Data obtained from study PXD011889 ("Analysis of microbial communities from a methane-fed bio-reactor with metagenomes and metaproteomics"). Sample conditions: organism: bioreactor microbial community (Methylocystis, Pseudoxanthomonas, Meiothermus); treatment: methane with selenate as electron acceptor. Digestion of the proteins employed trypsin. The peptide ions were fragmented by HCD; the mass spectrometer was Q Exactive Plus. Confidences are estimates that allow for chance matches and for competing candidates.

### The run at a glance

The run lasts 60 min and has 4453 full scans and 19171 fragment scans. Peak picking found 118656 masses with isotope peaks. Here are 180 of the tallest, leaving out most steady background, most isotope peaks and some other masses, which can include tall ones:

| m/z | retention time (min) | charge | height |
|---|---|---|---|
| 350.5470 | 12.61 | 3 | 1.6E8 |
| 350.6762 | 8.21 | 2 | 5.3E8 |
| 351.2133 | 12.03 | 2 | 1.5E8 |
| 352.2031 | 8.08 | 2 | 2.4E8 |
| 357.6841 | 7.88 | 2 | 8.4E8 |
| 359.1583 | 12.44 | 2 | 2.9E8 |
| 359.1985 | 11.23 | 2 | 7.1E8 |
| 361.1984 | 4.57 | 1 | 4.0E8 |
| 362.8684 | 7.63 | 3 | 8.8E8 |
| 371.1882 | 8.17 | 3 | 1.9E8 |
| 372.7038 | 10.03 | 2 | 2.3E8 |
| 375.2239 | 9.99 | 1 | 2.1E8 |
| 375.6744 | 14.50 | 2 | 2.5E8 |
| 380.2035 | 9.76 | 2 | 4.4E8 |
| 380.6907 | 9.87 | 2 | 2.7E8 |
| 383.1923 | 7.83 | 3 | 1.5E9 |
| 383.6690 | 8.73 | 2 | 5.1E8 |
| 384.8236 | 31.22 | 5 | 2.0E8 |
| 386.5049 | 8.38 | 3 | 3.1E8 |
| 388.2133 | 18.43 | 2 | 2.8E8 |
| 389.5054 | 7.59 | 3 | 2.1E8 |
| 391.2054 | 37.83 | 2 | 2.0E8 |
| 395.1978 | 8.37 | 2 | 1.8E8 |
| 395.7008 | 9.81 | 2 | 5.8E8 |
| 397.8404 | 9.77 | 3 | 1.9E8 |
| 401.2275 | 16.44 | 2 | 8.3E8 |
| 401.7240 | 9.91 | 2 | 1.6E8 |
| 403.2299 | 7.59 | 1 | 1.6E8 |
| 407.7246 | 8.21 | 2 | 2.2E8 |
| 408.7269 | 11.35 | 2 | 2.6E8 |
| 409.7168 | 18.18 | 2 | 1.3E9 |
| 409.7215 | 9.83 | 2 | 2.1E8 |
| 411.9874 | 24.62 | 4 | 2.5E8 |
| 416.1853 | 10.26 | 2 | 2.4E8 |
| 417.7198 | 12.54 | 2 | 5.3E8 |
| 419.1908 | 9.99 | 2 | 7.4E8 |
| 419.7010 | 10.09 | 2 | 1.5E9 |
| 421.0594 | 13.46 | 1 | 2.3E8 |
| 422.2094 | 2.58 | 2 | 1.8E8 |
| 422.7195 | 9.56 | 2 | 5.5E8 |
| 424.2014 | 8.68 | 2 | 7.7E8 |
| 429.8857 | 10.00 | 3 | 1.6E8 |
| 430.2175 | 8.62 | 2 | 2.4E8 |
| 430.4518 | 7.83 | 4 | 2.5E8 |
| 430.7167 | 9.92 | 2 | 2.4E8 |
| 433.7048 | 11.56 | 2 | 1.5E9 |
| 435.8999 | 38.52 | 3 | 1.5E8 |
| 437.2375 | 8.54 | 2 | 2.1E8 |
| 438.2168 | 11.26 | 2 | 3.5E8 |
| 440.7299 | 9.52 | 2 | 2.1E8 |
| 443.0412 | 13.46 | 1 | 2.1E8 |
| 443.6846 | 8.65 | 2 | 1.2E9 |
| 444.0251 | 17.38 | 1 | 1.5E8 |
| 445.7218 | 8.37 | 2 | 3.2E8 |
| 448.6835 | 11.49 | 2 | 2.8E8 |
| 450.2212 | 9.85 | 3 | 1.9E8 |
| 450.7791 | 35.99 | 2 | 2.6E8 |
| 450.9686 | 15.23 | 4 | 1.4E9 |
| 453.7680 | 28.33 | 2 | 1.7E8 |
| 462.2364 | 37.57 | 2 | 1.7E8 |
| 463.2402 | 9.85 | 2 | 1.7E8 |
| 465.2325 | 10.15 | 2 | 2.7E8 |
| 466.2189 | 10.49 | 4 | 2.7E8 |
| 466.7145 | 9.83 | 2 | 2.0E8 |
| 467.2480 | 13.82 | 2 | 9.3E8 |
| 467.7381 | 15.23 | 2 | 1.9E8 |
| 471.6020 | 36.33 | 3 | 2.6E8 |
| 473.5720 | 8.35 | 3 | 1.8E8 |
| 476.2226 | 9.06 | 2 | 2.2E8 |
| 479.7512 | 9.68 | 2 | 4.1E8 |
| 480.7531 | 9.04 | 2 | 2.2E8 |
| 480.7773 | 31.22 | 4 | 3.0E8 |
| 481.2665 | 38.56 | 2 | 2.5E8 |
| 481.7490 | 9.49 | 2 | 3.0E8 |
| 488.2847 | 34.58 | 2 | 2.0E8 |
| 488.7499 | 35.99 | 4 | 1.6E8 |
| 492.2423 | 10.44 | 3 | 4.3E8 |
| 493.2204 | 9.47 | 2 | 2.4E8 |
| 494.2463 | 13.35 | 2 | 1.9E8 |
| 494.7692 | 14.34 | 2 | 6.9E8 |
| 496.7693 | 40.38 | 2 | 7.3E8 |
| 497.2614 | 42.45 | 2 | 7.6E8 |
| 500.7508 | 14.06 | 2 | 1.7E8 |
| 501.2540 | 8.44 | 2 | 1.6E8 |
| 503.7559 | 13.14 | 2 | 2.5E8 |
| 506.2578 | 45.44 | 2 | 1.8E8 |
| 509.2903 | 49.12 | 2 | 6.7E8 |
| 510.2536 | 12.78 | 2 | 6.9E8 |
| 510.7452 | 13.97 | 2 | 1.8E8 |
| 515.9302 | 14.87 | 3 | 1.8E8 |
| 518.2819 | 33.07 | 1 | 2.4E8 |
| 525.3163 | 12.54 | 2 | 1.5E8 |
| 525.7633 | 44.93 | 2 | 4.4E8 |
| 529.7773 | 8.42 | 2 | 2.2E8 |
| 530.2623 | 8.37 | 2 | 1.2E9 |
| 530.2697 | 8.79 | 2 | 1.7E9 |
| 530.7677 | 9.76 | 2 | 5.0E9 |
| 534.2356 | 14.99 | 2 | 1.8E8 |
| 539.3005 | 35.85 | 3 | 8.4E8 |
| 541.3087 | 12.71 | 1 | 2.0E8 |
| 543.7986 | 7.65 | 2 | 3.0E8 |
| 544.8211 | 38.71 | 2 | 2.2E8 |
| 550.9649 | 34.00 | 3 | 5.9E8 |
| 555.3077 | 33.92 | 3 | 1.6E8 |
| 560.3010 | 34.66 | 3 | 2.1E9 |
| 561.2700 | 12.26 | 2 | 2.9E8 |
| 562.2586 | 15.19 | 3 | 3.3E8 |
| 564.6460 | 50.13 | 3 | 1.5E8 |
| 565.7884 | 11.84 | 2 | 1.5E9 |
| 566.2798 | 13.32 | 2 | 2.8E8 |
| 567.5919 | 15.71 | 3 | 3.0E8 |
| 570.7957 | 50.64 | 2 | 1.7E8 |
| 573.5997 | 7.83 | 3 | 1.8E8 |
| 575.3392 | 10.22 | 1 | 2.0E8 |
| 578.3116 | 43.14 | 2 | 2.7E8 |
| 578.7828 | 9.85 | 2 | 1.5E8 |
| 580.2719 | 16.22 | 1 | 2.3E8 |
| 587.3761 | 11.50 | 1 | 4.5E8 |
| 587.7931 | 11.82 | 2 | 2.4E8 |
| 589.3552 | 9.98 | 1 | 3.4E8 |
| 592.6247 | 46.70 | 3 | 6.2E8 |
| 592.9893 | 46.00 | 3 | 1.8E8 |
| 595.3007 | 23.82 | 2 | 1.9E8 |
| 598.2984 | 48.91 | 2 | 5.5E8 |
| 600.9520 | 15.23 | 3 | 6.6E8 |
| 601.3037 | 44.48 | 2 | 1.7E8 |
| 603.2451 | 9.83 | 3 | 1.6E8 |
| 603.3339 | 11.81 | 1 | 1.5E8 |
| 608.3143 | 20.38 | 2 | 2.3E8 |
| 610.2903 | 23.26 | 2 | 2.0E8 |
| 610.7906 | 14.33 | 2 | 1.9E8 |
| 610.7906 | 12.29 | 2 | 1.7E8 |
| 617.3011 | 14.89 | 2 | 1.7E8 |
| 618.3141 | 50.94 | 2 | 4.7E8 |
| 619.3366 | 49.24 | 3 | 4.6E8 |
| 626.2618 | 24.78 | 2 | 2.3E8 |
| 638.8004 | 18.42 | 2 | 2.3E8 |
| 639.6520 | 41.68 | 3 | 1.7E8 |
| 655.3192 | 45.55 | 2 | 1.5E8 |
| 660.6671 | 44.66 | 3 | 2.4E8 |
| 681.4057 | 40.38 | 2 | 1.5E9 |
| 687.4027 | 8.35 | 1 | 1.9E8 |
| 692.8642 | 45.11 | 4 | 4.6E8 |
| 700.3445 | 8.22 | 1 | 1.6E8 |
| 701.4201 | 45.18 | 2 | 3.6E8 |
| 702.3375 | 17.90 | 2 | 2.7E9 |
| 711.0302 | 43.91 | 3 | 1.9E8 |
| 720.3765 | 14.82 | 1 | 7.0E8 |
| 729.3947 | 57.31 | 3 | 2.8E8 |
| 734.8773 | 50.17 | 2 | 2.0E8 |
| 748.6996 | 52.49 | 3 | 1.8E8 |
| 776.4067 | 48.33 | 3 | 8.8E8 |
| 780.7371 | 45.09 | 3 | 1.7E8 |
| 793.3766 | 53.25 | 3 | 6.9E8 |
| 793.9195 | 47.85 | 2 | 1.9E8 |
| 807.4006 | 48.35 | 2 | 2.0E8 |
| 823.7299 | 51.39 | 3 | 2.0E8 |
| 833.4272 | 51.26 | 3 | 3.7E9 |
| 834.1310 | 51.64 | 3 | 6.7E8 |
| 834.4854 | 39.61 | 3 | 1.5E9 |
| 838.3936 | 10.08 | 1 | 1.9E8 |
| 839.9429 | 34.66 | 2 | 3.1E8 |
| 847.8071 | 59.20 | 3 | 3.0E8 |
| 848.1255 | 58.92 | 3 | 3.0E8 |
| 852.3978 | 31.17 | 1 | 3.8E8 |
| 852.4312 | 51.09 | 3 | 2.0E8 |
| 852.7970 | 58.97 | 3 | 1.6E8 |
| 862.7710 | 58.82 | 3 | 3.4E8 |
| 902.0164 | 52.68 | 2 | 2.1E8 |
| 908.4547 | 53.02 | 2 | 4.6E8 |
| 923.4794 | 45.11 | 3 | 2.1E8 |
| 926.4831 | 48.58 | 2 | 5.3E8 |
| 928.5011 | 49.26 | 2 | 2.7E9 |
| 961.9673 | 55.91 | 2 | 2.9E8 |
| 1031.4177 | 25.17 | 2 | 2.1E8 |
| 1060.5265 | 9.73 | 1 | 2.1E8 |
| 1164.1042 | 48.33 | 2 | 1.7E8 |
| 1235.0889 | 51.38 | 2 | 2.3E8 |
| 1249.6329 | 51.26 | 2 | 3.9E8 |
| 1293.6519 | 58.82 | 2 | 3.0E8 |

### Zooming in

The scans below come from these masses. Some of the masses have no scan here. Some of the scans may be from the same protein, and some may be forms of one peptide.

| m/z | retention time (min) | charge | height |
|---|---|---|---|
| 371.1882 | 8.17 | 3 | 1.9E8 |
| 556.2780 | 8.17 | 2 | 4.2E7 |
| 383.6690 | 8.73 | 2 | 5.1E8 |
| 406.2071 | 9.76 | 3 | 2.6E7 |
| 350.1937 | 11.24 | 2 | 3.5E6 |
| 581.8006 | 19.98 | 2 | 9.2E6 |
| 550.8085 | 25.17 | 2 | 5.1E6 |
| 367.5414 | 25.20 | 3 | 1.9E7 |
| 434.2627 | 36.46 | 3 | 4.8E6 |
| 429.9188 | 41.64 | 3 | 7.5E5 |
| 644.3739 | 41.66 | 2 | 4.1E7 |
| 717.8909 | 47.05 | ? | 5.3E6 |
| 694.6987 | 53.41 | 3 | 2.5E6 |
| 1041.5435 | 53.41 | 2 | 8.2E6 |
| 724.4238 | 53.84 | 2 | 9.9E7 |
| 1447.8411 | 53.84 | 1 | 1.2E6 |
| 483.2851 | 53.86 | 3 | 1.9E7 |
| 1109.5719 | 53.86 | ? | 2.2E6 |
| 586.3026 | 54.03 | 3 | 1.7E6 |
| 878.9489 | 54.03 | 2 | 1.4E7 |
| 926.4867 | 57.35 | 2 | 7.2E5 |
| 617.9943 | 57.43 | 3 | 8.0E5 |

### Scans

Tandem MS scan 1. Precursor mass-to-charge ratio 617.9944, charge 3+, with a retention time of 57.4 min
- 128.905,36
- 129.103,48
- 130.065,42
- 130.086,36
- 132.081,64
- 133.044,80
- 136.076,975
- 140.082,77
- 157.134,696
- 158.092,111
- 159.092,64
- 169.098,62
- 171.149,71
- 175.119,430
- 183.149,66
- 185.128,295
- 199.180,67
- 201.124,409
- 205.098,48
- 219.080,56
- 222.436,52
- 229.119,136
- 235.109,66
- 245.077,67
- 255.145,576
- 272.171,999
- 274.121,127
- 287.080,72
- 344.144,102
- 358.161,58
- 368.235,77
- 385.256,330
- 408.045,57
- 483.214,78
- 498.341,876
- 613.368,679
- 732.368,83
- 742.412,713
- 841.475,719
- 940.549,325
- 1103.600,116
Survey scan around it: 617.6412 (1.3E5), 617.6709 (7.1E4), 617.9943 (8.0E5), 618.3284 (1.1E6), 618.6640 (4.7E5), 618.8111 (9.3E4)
Best candidate: ALFGSC(cam)LYVVEDLLPR
ID confidence: almost certain
Marked peaks:
| m/z | ion |
|---|---|
| 175.119 | y1 |
| 272.171 | y2 |
| 385.256 | y3 |
| 498.341 | y4 |
| 613.368 | y5 |
| 742.412 | y6 |
| 841.475 | y7 |
| 940.549 | y8 |
| 1103.600 | y9 |
| 732.368 | y12(2+) |
| 185.128 | b2 |
| 158.092 | y1-NH3 |
| 255.145 | y2-NH3 |
| 368.235 | y3-NH3 |
| 157.134 | a2 |
| 201.124 | internal-VE-CO |
| 205.098 | internal-FG |
| 229.119 | internal-VE |
| 245.077 | internal-ED |
| 274.121 | internal-C(cam)L |
| 344.144 | internal-VED |
| 358.161 | internal-EDL |
| 133.044 | Imm-C(cam) |
| 136.076 | Imm-Y |

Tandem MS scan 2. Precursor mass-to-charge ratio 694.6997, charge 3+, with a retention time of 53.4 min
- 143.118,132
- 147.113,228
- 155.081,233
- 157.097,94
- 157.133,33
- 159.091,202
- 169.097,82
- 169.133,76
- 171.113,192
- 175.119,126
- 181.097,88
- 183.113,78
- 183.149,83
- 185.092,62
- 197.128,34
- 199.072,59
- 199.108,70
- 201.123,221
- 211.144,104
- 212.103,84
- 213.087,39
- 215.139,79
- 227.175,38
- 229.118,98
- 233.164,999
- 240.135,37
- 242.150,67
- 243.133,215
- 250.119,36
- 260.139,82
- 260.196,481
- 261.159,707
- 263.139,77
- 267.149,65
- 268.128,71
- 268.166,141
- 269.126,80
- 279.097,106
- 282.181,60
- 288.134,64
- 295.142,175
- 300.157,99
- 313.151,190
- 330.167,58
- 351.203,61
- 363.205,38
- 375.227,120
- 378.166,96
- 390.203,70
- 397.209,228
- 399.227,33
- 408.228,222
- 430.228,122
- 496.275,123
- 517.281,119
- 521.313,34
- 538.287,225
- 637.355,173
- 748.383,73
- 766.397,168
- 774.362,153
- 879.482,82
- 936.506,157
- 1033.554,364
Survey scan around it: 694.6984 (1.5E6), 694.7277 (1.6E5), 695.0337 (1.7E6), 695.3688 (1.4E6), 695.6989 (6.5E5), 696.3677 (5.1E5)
Best candidate: LFFLESPTNPGLEVYDLK
ID confidence: almost certain
Marked peaks:
| m/z | ion |
|---|---|
| 147.113 | y1 |
| 260.196 | y2 |
| 375.227 | y3 |
| 538.287 | y4 |
| 637.355 | y5 |
| 766.397 | y6 |
| 879.482 | y7 |
| 936.506 | y8 |
| 1033.554 | y9 |
| 517.281 | y9(2+) |
| 261.159 | b2 |
| 408.228 | b3 |
| 521.313 | b4 |
| 748.383 | y6-H2O |
| 233.164 | a2 |
| 143.118 | internal-GL-CO |
| 155.081 | internal-PG |
| 157.097 | internal-SP-CO |
| 171.113 | internal-GL |
| 181.097 | internal-PT-H2O |
| 185.092 | internal-SP |
| 199.108 | internal-PT |
| 201.123 | internal-EV-CO |
| 212.103 | internal-NP |
| 215.139 | internal-LE-CO |
| 229.118 | internal-EV |
| 243.133 | internal-LE |
| 263.139 | internal-VY |
| 267.149 | internal-FF-CO |
| 268.166 | internal-PGL |
| 269.126 | internal-NPG |
| 279.097 | internal-YD |
| 295.142 | internal-FF |
| 300.157 | internal-GLE |
| 313.151 | internal-PTN |
| 330.167 | internal-LES |
| 378.166 | internal-VYD |
| 390.203 | internal-FLE |
| 397.209 | internal-PGLE |
| 399.227 | internal-GLEV |
| 496.275 | internal-PGLEV |

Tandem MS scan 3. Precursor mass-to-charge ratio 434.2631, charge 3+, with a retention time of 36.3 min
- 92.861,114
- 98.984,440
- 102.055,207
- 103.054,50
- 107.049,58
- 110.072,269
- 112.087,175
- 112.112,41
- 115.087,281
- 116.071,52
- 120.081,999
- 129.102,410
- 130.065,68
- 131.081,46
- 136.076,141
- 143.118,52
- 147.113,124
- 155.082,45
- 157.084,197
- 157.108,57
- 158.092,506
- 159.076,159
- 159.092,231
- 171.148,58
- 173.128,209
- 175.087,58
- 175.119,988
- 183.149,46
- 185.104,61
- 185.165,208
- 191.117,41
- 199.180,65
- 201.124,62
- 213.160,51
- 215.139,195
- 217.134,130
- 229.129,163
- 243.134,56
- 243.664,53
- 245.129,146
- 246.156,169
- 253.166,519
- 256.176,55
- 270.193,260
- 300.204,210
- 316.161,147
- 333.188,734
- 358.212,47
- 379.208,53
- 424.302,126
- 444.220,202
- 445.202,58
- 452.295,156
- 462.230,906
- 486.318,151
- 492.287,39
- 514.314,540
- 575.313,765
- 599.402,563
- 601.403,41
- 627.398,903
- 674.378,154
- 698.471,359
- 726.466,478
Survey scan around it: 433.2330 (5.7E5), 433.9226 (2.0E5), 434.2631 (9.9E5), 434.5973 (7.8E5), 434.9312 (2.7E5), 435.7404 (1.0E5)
Best candidate: LRPFLVIESAR
ID confidence: almost certain
Marked peaks:
| m/z | ion |
|---|---|
| 175.119 | y1 |
| 246.156 | y2 |
| 333.188 | y3 |
| 462.230 | y4 |
| 575.313 | y5 |
| 674.378 | y6 |
| 270.193 | b2 |
| 514.314 | b4 |
| 627.398 | b5 |
| 726.466 | b6 |
| 157.108 | y1-H2O |
| 158.092 | y1-NH3 |
| 229.129 | y2-NH3 |
| 316.161 | y3-NH3 |
| 444.220 | y4-H2O |
| 445.202 | y4-NH3 |
| 253.166 | b2-NH3 |
| 486.318 | a4 |
| 599.402 | a5 |
| 698.471 | a6 |
| 131.081 | internal-SA-CO |
| 159.076 | internal-SA |
| 185.165 | internal-LV-CO |
| 213.160 | internal-LV |
| 215.139 | internal-IE-CO |
| 217.134 | internal-PF-CO |
| 243.134 | internal-IE |
| 245.129 | internal-PF |
| 358.212 | internal-PFL |
| 102.055 | Imm-E |
| 112.087 | Imm-R-NH3 |
| 120.081 | Imm-F |

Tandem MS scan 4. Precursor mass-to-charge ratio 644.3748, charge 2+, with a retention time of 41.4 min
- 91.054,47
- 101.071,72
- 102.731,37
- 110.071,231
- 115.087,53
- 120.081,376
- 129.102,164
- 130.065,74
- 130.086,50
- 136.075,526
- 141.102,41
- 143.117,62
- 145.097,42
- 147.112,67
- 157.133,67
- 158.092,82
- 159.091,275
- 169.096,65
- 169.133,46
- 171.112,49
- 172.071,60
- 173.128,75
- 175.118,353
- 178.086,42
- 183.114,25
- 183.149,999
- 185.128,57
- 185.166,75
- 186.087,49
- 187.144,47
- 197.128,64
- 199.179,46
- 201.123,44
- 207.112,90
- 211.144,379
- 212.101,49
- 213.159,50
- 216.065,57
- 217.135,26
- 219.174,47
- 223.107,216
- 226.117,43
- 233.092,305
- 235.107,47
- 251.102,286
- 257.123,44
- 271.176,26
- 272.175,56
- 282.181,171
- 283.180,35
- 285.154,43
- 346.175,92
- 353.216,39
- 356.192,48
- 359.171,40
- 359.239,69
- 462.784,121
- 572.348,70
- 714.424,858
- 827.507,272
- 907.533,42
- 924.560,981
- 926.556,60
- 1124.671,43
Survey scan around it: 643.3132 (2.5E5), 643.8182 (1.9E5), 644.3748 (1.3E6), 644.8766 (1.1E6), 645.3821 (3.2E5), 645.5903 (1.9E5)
Best candidate: YSLPIAANVALR
ID confidence: almost certain
Marked peaks:
| m/z | ion |
|---|---|
| 175.118 | y1 |
| 359.239 | y3 |
| 572.348 | y5 |
| 714.424 | y7 |
| 827.507 | y8 |
| 924.560 | y9 |
| 462.784 | y9(2+) |
| 1124.671 | y11 |
| 251.102 | b2 |
| 158.092 | y1-NH3 |
| 271.176 | y2-NH3 |
| 907.533 | y9-NH3 |
| 233.092 | b2-H2O |
| 346.175 | b3-H2O |
| 223.107 | a2 |
| 143.117 | internal-VA-CO |
| 157.133 | internal-IA-CO |
| 171.112 | internal-VA |
| 173.128 | internal-SL-CO |
| 183.114 | internal-SL-H2O |
| 183.149 | internal-LP-CO |
| 185.128 | internal-IA |
| 186.087 | internal-AN |
| 201.123 | internal-SL |
| 211.144 | internal-LP |
| 257.123 | internal-AAN |
| 282.181 | internal-PIA |
| 285.154 | internal-ANV |
| 353.216 | internal-PIAA |
| 356.192 | internal-AANV |
| 136.075 | Imm-Y |

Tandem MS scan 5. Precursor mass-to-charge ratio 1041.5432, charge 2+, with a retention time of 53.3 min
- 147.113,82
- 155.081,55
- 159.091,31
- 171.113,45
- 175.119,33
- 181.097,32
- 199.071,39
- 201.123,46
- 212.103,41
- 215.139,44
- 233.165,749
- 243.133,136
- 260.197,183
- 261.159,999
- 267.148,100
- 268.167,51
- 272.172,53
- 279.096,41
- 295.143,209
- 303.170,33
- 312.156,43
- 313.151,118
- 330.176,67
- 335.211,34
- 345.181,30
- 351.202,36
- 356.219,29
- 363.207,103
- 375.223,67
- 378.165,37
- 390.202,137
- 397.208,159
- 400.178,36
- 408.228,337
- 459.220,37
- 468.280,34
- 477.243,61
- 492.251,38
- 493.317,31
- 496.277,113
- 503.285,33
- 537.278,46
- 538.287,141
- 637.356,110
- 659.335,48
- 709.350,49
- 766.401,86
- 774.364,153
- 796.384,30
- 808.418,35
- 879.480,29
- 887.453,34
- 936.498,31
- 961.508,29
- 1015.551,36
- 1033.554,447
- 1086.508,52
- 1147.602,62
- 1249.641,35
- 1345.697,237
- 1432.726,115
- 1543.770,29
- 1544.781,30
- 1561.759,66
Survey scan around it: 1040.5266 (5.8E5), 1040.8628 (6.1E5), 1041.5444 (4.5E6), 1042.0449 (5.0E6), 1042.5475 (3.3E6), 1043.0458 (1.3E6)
Same neutral mass as scan 2, at another charge and at about the same time. Shared peaks include that scan's y2, y3, y4, y5, y6, y7, y8 and y9.
Best candidate: LFFLESPTNPGLEVYDLK
ID confidence: almost certain
Marked peaks:
| m/z | ion |
|---|---|
| 147.113 | y1 |
| 260.197 | y2 |
| 375.223 | y3 |
| 538.287 | y4 |
| 637.356 | y5 |
| 766.401 | y6 |
| 879.480 | y7 |
| 936.498 | y8 |
| 1033.554 | y9 |
| 1147.602 | y10 |
| 1345.697 | y12 |
| 1432.726 | y13 |
| 1561.759 | y14 |
| 261.159 | b2 |
| 408.228 | b3 |
| 1015.551 | y9-H2O |
| 1543.770 | y14-H2O |
| 233.165 | a2 |
| 155.081 | internal-PG |
| 171.113 | internal-GL |
| 212.103 | internal-NP |
| 215.139 | internal-LE-CO |
| 243.133 | internal-LE |
| 267.148 | internal-FF-CO |
| 268.167 | internal-PGL |
| 279.096 | internal-YD |
| 295.143 | internal-FF |
| 313.151 | internal-PTN |
| 378.165 | internal-VYD |
| 390.202 | internal-FLE |
| 397.208 | internal-PGLE |
| 496.277 | internal-PGLEV |
| 659.335 | internal-PGLEVY |
| 1544.781 | y14-H2O iso1 |

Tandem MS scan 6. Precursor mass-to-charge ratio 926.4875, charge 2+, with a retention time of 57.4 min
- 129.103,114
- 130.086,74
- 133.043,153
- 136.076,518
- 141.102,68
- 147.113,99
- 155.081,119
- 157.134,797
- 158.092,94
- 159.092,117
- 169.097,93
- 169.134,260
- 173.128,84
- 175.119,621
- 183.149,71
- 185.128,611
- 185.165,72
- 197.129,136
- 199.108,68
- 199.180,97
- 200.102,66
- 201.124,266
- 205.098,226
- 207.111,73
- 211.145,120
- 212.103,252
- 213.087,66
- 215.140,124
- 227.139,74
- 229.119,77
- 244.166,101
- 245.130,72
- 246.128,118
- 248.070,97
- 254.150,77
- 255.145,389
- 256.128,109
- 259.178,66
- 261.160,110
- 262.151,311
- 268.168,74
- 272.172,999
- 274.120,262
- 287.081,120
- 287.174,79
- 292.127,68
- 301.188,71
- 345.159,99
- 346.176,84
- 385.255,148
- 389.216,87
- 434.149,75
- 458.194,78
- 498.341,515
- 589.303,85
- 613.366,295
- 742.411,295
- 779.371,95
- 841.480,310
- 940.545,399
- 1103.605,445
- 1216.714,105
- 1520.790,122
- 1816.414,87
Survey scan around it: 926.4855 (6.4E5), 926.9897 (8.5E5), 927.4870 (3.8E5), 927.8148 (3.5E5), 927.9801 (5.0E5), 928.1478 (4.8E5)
The same neutral mass as scan 1, at another charge and at about the same time. Shared peaks include that scan's y2, y3, y4, y5, y6, y7, y8 and y9.
Best candidate: ALFGSC(cam)LYVVEDLLPR
ID confidence: almost certain
Marked peaks:
| m/z | ion |
|---|---|
| 175.119 | y1 |
| 272.172 | y2 |
| 385.255 | y3 |
| 498.341 | y4 |
| 613.366 | y5 |
| 742.411 | y6 |
| 841.480 | y7 |
| 940.545 | y8 |
| 1103.605 | y9 |
| 1520.790 | y13 |
| 185.128 | b2 |
| 389.216 | b4 |
| 158.092 | y1-NH3 |
| 255.145 | y2-NH3 |
| 157.134 | a2 |
| 183.149 | internal-LP-CO |
| 201.124 | internal-VE-CO |
| 205.098 | internal-FG |
| 211.145 | internal-LP |
| 229.119 | internal-VE |
| 246.128 | internal-C(cam)L-CO |
| 248.070 | internal-SC(cam) |
| 261.160 | internal-LF |
| 274.120 | internal-C(cam)L |
| 292.127 | internal-FGS |
| 133.043 | Imm-C(cam) |
| 136.076 | Imm-Y |

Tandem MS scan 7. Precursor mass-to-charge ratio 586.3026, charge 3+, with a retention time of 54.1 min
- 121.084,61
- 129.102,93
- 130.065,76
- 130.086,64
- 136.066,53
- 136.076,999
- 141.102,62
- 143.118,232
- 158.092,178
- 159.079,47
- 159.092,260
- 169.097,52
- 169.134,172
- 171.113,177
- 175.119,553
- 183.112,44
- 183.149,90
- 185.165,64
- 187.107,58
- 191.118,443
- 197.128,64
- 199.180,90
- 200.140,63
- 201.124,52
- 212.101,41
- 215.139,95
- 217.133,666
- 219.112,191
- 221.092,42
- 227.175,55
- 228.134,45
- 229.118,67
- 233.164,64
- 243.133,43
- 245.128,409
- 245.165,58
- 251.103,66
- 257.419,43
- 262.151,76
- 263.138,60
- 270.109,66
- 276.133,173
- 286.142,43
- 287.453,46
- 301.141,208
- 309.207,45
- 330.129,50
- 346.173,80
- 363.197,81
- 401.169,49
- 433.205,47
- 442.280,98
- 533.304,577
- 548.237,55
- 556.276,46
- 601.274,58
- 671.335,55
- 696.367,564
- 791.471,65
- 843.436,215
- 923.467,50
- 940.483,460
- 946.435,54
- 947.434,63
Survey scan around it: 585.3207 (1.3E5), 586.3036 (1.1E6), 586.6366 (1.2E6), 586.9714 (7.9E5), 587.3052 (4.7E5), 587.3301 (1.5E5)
Best candidate: AFGLDDVVPFYGLTSR
ID confidence: almost certain
Marked peaks:
| m/z | ion |
|---|---|
| 175.119 | y1 |
| 262.151 | y2 |
| 363.197 | y3 |
| 533.304 | y5 |
| 696.367 | y6 |
| 843.436 | y7 |
| 940.483 | y8 |
| 219.112 | b2 |
| 276.133 | b3 |
| 158.092 | y1-NH3 |
| 346.173 | y3-NH3 |
| 923.467 | y8-NH3 |
| 191.118 | a2 |
| 143.118 | internal-GL-CO |
| 169.134 | internal-VP-CO |
| 171.113 | internal-GL |
| 197.128 | internal-VP |
| 201.124 | internal-LD-CO |
| 215.139 | internal-LT |
| 217.133 | internal-PF-CO |
| 221.092 | internal-YG |
| 229.118 | internal-LD |
| 245.128 | internal-PF |
| 286.142 | internal-GLD |
| 330.129 | internal-DDV |
| 401.169 | internal-GLDD |
| 433.205 | internal-FGLD |
| 136.076 | Imm-Y |

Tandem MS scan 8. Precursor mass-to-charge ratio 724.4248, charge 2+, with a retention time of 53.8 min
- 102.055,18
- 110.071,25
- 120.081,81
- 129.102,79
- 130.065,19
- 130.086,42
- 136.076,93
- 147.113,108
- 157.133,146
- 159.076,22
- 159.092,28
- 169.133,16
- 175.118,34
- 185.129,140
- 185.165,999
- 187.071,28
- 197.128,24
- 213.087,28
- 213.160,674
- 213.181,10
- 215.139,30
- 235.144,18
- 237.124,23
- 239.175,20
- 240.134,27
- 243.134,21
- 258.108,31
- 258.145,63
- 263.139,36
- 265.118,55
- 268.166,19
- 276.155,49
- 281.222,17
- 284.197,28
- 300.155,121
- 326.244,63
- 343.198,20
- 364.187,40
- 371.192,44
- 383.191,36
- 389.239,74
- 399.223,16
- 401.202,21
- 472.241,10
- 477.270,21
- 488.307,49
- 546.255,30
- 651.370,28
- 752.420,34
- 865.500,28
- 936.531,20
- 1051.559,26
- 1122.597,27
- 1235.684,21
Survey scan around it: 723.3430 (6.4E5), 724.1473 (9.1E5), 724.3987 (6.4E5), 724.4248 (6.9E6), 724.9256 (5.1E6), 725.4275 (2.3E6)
Best candidate: LVLADALTYVIEK
ID confidence: almost certain
Marked peaks:
| m/z | ion |
|---|---|
| 147.113 | y1 |
| 276.155 | y2 |
| 389.239 | y3 |
| 488.307 | y4 |
| 651.370 | y5 |
| 752.420 | y6 |
| 865.500 | y7 |
| 936.531 | y8 |
| 1051.559 | y9 |
| 1122.597 | y10 |
| 1235.684 | y11 |
| 213.160 | b2 |
| 326.244 | b3 |
| 129.102 | y1-H2O |
| 130.086 | y1-NH3 |
| 258.145 | y2-H2O |
| 185.165 | a2 |
| 157.133 | internal-LA-CO |
| 159.076 | internal-AD-CO |
| 185.129 | internal-LA |
| 187.071 | internal-AD |
| 197.128 | internal-LT-H2O |
| 215.139 | internal-LT |
| 235.144 | internal-YV-CO |
| 237.124 | internal-TY-CO |
| 243.134 | internal-IE |
| 258.108 | internal-ADA |
| 263.139 | internal-YV |
| 265.118 | internal-TY |
| 284.197 | internal-VLA |
| 300.155 | internal-LAD |
| 364.187 | internal-TYV |
| 371.192 | internal-LADA |
| 399.223 | internal-VLAD |
| 401.202 | internal-DALT |
| 477.270 | internal-LTYV |
| 102.055 | Imm-E |
| 136.076 | Imm-Y |

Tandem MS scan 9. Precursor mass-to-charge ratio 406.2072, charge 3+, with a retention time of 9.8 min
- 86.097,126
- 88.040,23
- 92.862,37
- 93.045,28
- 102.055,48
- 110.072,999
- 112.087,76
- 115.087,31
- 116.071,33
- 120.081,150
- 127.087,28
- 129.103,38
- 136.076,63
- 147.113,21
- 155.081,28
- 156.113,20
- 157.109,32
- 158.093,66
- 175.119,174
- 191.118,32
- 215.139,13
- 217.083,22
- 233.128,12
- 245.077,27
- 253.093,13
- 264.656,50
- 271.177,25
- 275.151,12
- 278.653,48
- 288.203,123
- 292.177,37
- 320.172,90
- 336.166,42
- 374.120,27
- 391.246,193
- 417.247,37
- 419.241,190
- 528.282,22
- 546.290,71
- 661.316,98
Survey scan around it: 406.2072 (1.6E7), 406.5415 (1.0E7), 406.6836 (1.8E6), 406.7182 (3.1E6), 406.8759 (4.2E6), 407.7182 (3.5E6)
Best candidate: RYVHDEELR
ID confidence: almost certain
Marked peaks:
| m/z | ion |
|---|---|
| 175.119 | y1 |
| 288.203 | y2 |
| 417.247 | y3 |
| 546.290 | y4 |
| 661.316 | y5 |
| 320.172 | b2 |
| 419.241 | b3 |
| 278.653 | b4(2+) |
| 336.166 | b5(2+) |
| 157.109 | y1-H2O |
| 158.093 | y1-NH3 |
| 271.177 | y2-NH3 |
| 528.282 | y4-H2O |
| 292.177 | a2 |
| 391.246 | a3 |
| 217.083 | internal-DE-CO |
| 245.077 | internal-DE |
| 253.093 | internal-HD |
| 374.120 | internal-DEE |
| 86.097 | Imm-L/I |
| 88.040 | Imm-D |
| 102.055 | Imm-E |
| 110.072 | Imm-H |
| 112.087 | Imm-R-NH3 |
| 136.076 | Imm-Y |

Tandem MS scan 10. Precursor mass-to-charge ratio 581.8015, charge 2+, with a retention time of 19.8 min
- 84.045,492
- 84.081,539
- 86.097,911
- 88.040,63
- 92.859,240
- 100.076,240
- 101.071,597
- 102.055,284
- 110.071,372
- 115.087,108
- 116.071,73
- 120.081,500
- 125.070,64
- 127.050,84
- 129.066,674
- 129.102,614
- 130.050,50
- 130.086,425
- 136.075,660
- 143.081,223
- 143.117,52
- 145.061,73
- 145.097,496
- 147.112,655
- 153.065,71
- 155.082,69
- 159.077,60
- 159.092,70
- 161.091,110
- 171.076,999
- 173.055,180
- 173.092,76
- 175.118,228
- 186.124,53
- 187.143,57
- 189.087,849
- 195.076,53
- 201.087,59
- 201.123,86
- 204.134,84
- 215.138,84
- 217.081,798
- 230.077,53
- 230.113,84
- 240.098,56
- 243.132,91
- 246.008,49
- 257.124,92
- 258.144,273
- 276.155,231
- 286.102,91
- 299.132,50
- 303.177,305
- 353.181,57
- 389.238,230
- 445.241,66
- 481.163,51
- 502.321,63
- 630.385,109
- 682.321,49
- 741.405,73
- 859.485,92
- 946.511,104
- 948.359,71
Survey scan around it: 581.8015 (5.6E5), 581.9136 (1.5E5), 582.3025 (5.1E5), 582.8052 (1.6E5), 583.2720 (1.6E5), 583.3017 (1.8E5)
Best candidate: TDSTQQLLEK
ID confidence: almost certain
Marked peaks:
| m/z | ion |
|---|---|
| 147.112 | y1 |
| 276.155 | y2 |
| 389.238 | y3 |
| 502.321 | y4 |
| 630.385 | y5 |
| 859.485 | y7 |
| 946.511 | y8 |
| 217.081 | b2 |
| 129.102 | y1-H2O |
| 130.086 | y1-NH3 |
| 258.144 | y2-H2O |
| 741.405 | y6-NH3 |
| 286.102 | b3-H2O |
| 189.087 | a2 |
| 84.045 | Imm-E-H2O |
| 84.081 | Imm-K-NH3 |
| 86.097 | Imm-L/I |
| 88.040 | Imm-D |
| 101.071 | Imm-Q |
| 102.055 | Imm-E |

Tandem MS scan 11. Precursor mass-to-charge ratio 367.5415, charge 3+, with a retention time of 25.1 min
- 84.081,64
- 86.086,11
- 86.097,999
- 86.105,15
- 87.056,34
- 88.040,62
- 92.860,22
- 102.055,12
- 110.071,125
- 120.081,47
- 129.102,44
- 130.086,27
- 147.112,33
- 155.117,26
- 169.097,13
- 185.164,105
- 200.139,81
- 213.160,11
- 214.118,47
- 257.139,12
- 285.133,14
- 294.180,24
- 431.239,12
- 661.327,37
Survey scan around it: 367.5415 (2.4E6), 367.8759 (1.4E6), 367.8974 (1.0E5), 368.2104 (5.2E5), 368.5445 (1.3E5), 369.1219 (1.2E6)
Best candidate: IVNLTEHFK
ID confidence: almost certain
Marked peaks:
| m/z | ion |
|---|---|
| 147.112 | y1 |
| 294.180 | y2 |
| 431.239 | y3 |
| 661.327 | y5 |
| 213.160 | b2 |
| 129.102 | y1-H2O |
| 130.086 | y1-NH3 |
| 185.164 | a2 |
| 214.118 | internal-VN |
| 257.139 | internal-HF-CO |
| 285.133 | internal-HF |
| 84.081 | Imm-K-NH3 |
| 86.097 | Imm-L/I |
| 87.056 | Imm-N |
| 102.055 | Imm-E |
| 110.071 | Imm-H |
| 120.081 | Imm-F |

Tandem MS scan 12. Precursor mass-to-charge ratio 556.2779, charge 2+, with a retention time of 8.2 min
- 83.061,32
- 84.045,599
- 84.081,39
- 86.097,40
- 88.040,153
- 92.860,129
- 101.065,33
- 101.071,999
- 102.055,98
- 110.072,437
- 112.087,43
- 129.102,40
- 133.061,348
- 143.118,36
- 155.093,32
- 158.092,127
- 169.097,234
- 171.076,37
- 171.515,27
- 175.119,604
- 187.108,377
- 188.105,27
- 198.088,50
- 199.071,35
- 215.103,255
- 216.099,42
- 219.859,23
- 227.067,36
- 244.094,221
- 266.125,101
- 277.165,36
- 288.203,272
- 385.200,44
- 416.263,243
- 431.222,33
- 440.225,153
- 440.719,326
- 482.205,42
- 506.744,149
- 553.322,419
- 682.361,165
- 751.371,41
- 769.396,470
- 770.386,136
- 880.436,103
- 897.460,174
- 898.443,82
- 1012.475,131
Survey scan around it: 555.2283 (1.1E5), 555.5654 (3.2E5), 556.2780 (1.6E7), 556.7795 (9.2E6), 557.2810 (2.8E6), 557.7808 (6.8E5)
Best candidate: VDQSEHQIR
ID confidence: almost certain
Marked peaks:
| m/z | ion |
|---|---|
| 175.119 | y1 |
| 288.203 | y2 |
| 416.263 | y3 |
| 553.322 | y4 |
| 277.165 | y4(2+) |
| 682.361 | y5 |
| 769.396 | y6 |
| 385.200 | y6(2+) |
| 897.460 | y7 |
| 1012.475 | y8 |
| 506.744 | y8(2+) |
| 215.103 | b2 |
| 158.092 | y1-NH3 |
| 880.436 | y7-NH3 |
| 440.225 | y7-H2O(2+) |
| 440.719 | y7-NH3(2+) |
| 187.108 | a2 |
| 188.105 | internal-QS-CO |
| 198.088 | internal-QS-H2O |
| 216.099 | internal-QS |
| 244.094 | internal-DQ |
| 266.125 | internal-HQ |
| 84.045 | Imm-E-H2O |
| 86.097 | Imm-L/I |
| 88.040 | Imm-D |
| 101.071 | Imm-Q |
| 102.055 | Imm-E |
| 110.072 | Imm-H |
| 112.087 | Imm-R-NH3 |

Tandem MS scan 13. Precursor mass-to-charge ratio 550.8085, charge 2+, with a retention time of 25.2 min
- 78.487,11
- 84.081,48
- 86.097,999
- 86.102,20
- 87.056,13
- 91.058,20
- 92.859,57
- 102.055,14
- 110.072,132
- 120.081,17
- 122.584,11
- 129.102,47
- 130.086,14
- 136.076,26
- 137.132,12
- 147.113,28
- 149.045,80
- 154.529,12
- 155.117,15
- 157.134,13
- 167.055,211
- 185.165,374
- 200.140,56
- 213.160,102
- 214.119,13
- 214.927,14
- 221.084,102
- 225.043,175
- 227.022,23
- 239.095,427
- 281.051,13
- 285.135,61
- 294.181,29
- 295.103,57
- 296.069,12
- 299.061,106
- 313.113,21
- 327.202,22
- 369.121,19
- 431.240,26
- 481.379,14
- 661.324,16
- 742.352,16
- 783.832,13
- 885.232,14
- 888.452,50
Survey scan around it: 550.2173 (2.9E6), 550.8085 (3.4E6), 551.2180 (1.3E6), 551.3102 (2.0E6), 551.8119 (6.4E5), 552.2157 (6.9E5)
Same neutral mass as scan 11, in a different charge state and at about the same time. Shared peaks include scan 11's b2, y1, y2, y3 and y5.
Best candidate: IVNLTEHFK
ID confidence: almost certain
Marked peaks:
| m/z | ion |
|---|---|
| 147.113 | y1 |
| 294.181 | y2 |
| 431.240 | y3 |
| 661.324 | y5 |
| 888.452 | y7 |
| 213.160 | b2 |
| 327.202 | b3 |
| 129.102 | y1-H2O |
| 130.086 | y1-NH3 |
| 185.165 | a2 |
| 214.119 | internal-VN |
| 285.135 | internal-HF |
| 84.081 | Imm-K-NH3 |
| 86.097 | Imm-L/I |
| 87.056 | Imm-N |
| 102.055 | Imm-E |
| 110.072 | Imm-H |
| 120.081 | Imm-F |

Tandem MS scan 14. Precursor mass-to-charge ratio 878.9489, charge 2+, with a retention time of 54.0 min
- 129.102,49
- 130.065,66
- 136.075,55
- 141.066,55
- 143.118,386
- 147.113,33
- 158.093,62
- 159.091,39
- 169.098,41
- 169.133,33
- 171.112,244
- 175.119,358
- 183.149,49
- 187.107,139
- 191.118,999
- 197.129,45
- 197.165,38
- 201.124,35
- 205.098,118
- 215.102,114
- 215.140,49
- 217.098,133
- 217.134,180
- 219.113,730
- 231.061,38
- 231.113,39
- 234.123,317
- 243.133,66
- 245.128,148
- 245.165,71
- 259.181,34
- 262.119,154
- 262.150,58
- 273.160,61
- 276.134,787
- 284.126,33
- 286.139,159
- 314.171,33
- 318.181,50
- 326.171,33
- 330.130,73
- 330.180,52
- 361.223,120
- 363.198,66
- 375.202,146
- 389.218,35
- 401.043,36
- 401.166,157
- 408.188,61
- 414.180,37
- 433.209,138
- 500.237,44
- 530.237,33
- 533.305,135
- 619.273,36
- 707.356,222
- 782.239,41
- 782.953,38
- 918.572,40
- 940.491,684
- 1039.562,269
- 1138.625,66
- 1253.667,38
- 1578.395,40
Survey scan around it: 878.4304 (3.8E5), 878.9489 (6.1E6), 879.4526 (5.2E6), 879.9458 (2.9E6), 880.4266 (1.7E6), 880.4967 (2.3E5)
Same neutral mass as scan 7, at another charge and at about the same time. Shared peaks include scan 7's b2, b3, y1, y2, y3, y5 and y8.
Best candidate: AFGLDDVVPFYGLTSR
ID confidence: almost certain
Marked peaks:
| m/z | ion |
|---|---|
| 175.119 | y1 |
| 262.150 | y2 |
| 363.198 | y3 |
| 533.305 | y5 |
| 940.491 | y8 |
| 1039.562 | y9 |
| 1138.625 | y10 |
| 219.113 | b2 |
| 276.134 | b3 |
| 389.218 | b4 |
| 619.273 | b6 |
| 158.093 | y1-NH3 |
| 245.128 | y2-NH3 |
| 191.118 | a2 |
| 361.223 | a4 |
| 143.118 | internal-GL-CO |
| 169.133 | internal-VP-CO |
| 171.112 | internal-GL |
| 187.107 | internal-DV-CO |
| 197.129 | internal-VP |
| 205.098 | internal-FG |
| 215.102 | internal-DV |
| 215.140 | internal-LT |
| 231.061 | internal-DD |
| 286.139 | internal-GLD |
| 314.171 | internal-DVV |
| 318.181 | internal-FGL |
| 330.130 | internal-DDV |
| 401.166 | internal-GLDD |
| 433.209 | internal-FGLD |
| 136.075 | Imm-Y |

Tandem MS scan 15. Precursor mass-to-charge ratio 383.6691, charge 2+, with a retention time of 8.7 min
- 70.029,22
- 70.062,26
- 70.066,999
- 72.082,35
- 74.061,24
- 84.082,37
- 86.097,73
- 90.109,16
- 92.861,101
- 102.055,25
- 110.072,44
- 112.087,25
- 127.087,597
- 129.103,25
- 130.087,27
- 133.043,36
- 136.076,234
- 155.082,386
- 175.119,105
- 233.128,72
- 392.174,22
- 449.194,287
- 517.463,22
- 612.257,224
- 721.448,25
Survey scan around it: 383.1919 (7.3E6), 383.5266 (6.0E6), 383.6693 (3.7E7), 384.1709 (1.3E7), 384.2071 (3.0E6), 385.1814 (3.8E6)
Best candidate: GPYGGC(cam)R
ID confidence: more likely than not
Marked peaks:
| m/z | ion |
|---|---|
| 175.119 | y1 |
| 392.174 | y3 |
| 449.194 | y4 |
| 612.257 | y5 |
| 155.082 | b2 |
| 127.087 | a2 |
| 70.066 | Imm-P |
| 112.087 | Imm-R-NH3 |
| 133.043 | Imm-C(cam) |
| 136.076 | Imm-Y |

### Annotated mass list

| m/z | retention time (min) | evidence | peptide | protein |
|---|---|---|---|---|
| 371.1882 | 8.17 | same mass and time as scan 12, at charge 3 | VDQSEHQIR | DUF1476 domain-containing protein (A0A9W6GWQ6) |
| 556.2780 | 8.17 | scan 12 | VDQSEHQIR | DUF1476 domain-containing protein (A0A9W6GWQ6) |
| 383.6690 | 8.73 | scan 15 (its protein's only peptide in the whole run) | GPYGGC(cam)R (uncertain) | Uncharacterized protein (A0ABX6EK61), if the peptide is right (rests on one peptide) |
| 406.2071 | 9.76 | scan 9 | RYVHDEELR | DUF1476 domain-containing protein (A0A9W6GWQ6) |
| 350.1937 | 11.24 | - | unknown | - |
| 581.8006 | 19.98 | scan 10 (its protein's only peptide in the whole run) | TDSTQQLLEK | proton-translocating NAD(P)(+) transhydrogenase (A0A3G8M8B2) (rests on one peptide) |
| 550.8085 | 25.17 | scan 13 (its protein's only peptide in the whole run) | IVNLTEHFK | rpsO (rests on one peptide) |
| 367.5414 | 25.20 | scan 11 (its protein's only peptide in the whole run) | IVNLTEHFK | rpsO (rests on one peptide) |
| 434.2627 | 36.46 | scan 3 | LRPFLVIESAR | Polyprenyl synthetase family protein (A0ABX6EHI2) |
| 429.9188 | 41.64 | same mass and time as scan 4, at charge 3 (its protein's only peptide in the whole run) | YSLPIAANVALR | TonB-dependent receptor (A0A4Q8LM54) (rests on one peptide) |
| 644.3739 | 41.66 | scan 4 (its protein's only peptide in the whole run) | YSLPIAANVALR | TonB-dependent receptor (A0A4Q8LM54) (rests on one peptide) |
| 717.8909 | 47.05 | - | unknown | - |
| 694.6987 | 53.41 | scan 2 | LFFLESPTNPGLEVYDLK | metZ |
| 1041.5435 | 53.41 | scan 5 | LFFLESPTNPGLEVYDLK | metZ |
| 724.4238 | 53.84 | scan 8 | LVLADALTYVIEK | pepA |
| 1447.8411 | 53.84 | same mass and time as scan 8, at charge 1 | LVLADALTYVIEK | pepA |
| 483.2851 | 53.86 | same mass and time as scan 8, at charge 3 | LVLADALTYVIEK | pepA |
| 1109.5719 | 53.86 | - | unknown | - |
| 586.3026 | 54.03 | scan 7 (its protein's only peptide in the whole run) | AFGLDDVVPFYGLTSR | Formylmethanofuran dehydrogenase subunit A (A0A3G8MBG9) (rests on one peptide) |
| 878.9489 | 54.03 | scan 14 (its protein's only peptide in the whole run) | AFGLDDVVPFYGLTSR | Formylmethanofuran dehydrogenase subunit A (A0A3G8MBG9) (rests on one peptide) |
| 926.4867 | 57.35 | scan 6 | ALFGSC(cam)LYVVEDLLPR | metZ |
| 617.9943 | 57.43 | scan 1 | ALFGSC(cam)LYVVEDLLPR | metZ |

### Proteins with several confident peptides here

- Scans 1, 2, 5 and 6: 2 peptides of O-succinylhomoserine sulfhydrylase (metZ, A0A9W6GW04, Methylocystis echinoides). These scans cover residues 112-127 and 153-170 of its 396 residues.
- Scans 9 and 12: 2 peptides of DUF1476 domain-containing protein (LMG27198_33280, A0A9W6GWQ6, Methylocystis echinoides). These scans cover residues 41-49 and 108-116 of its 134 residues.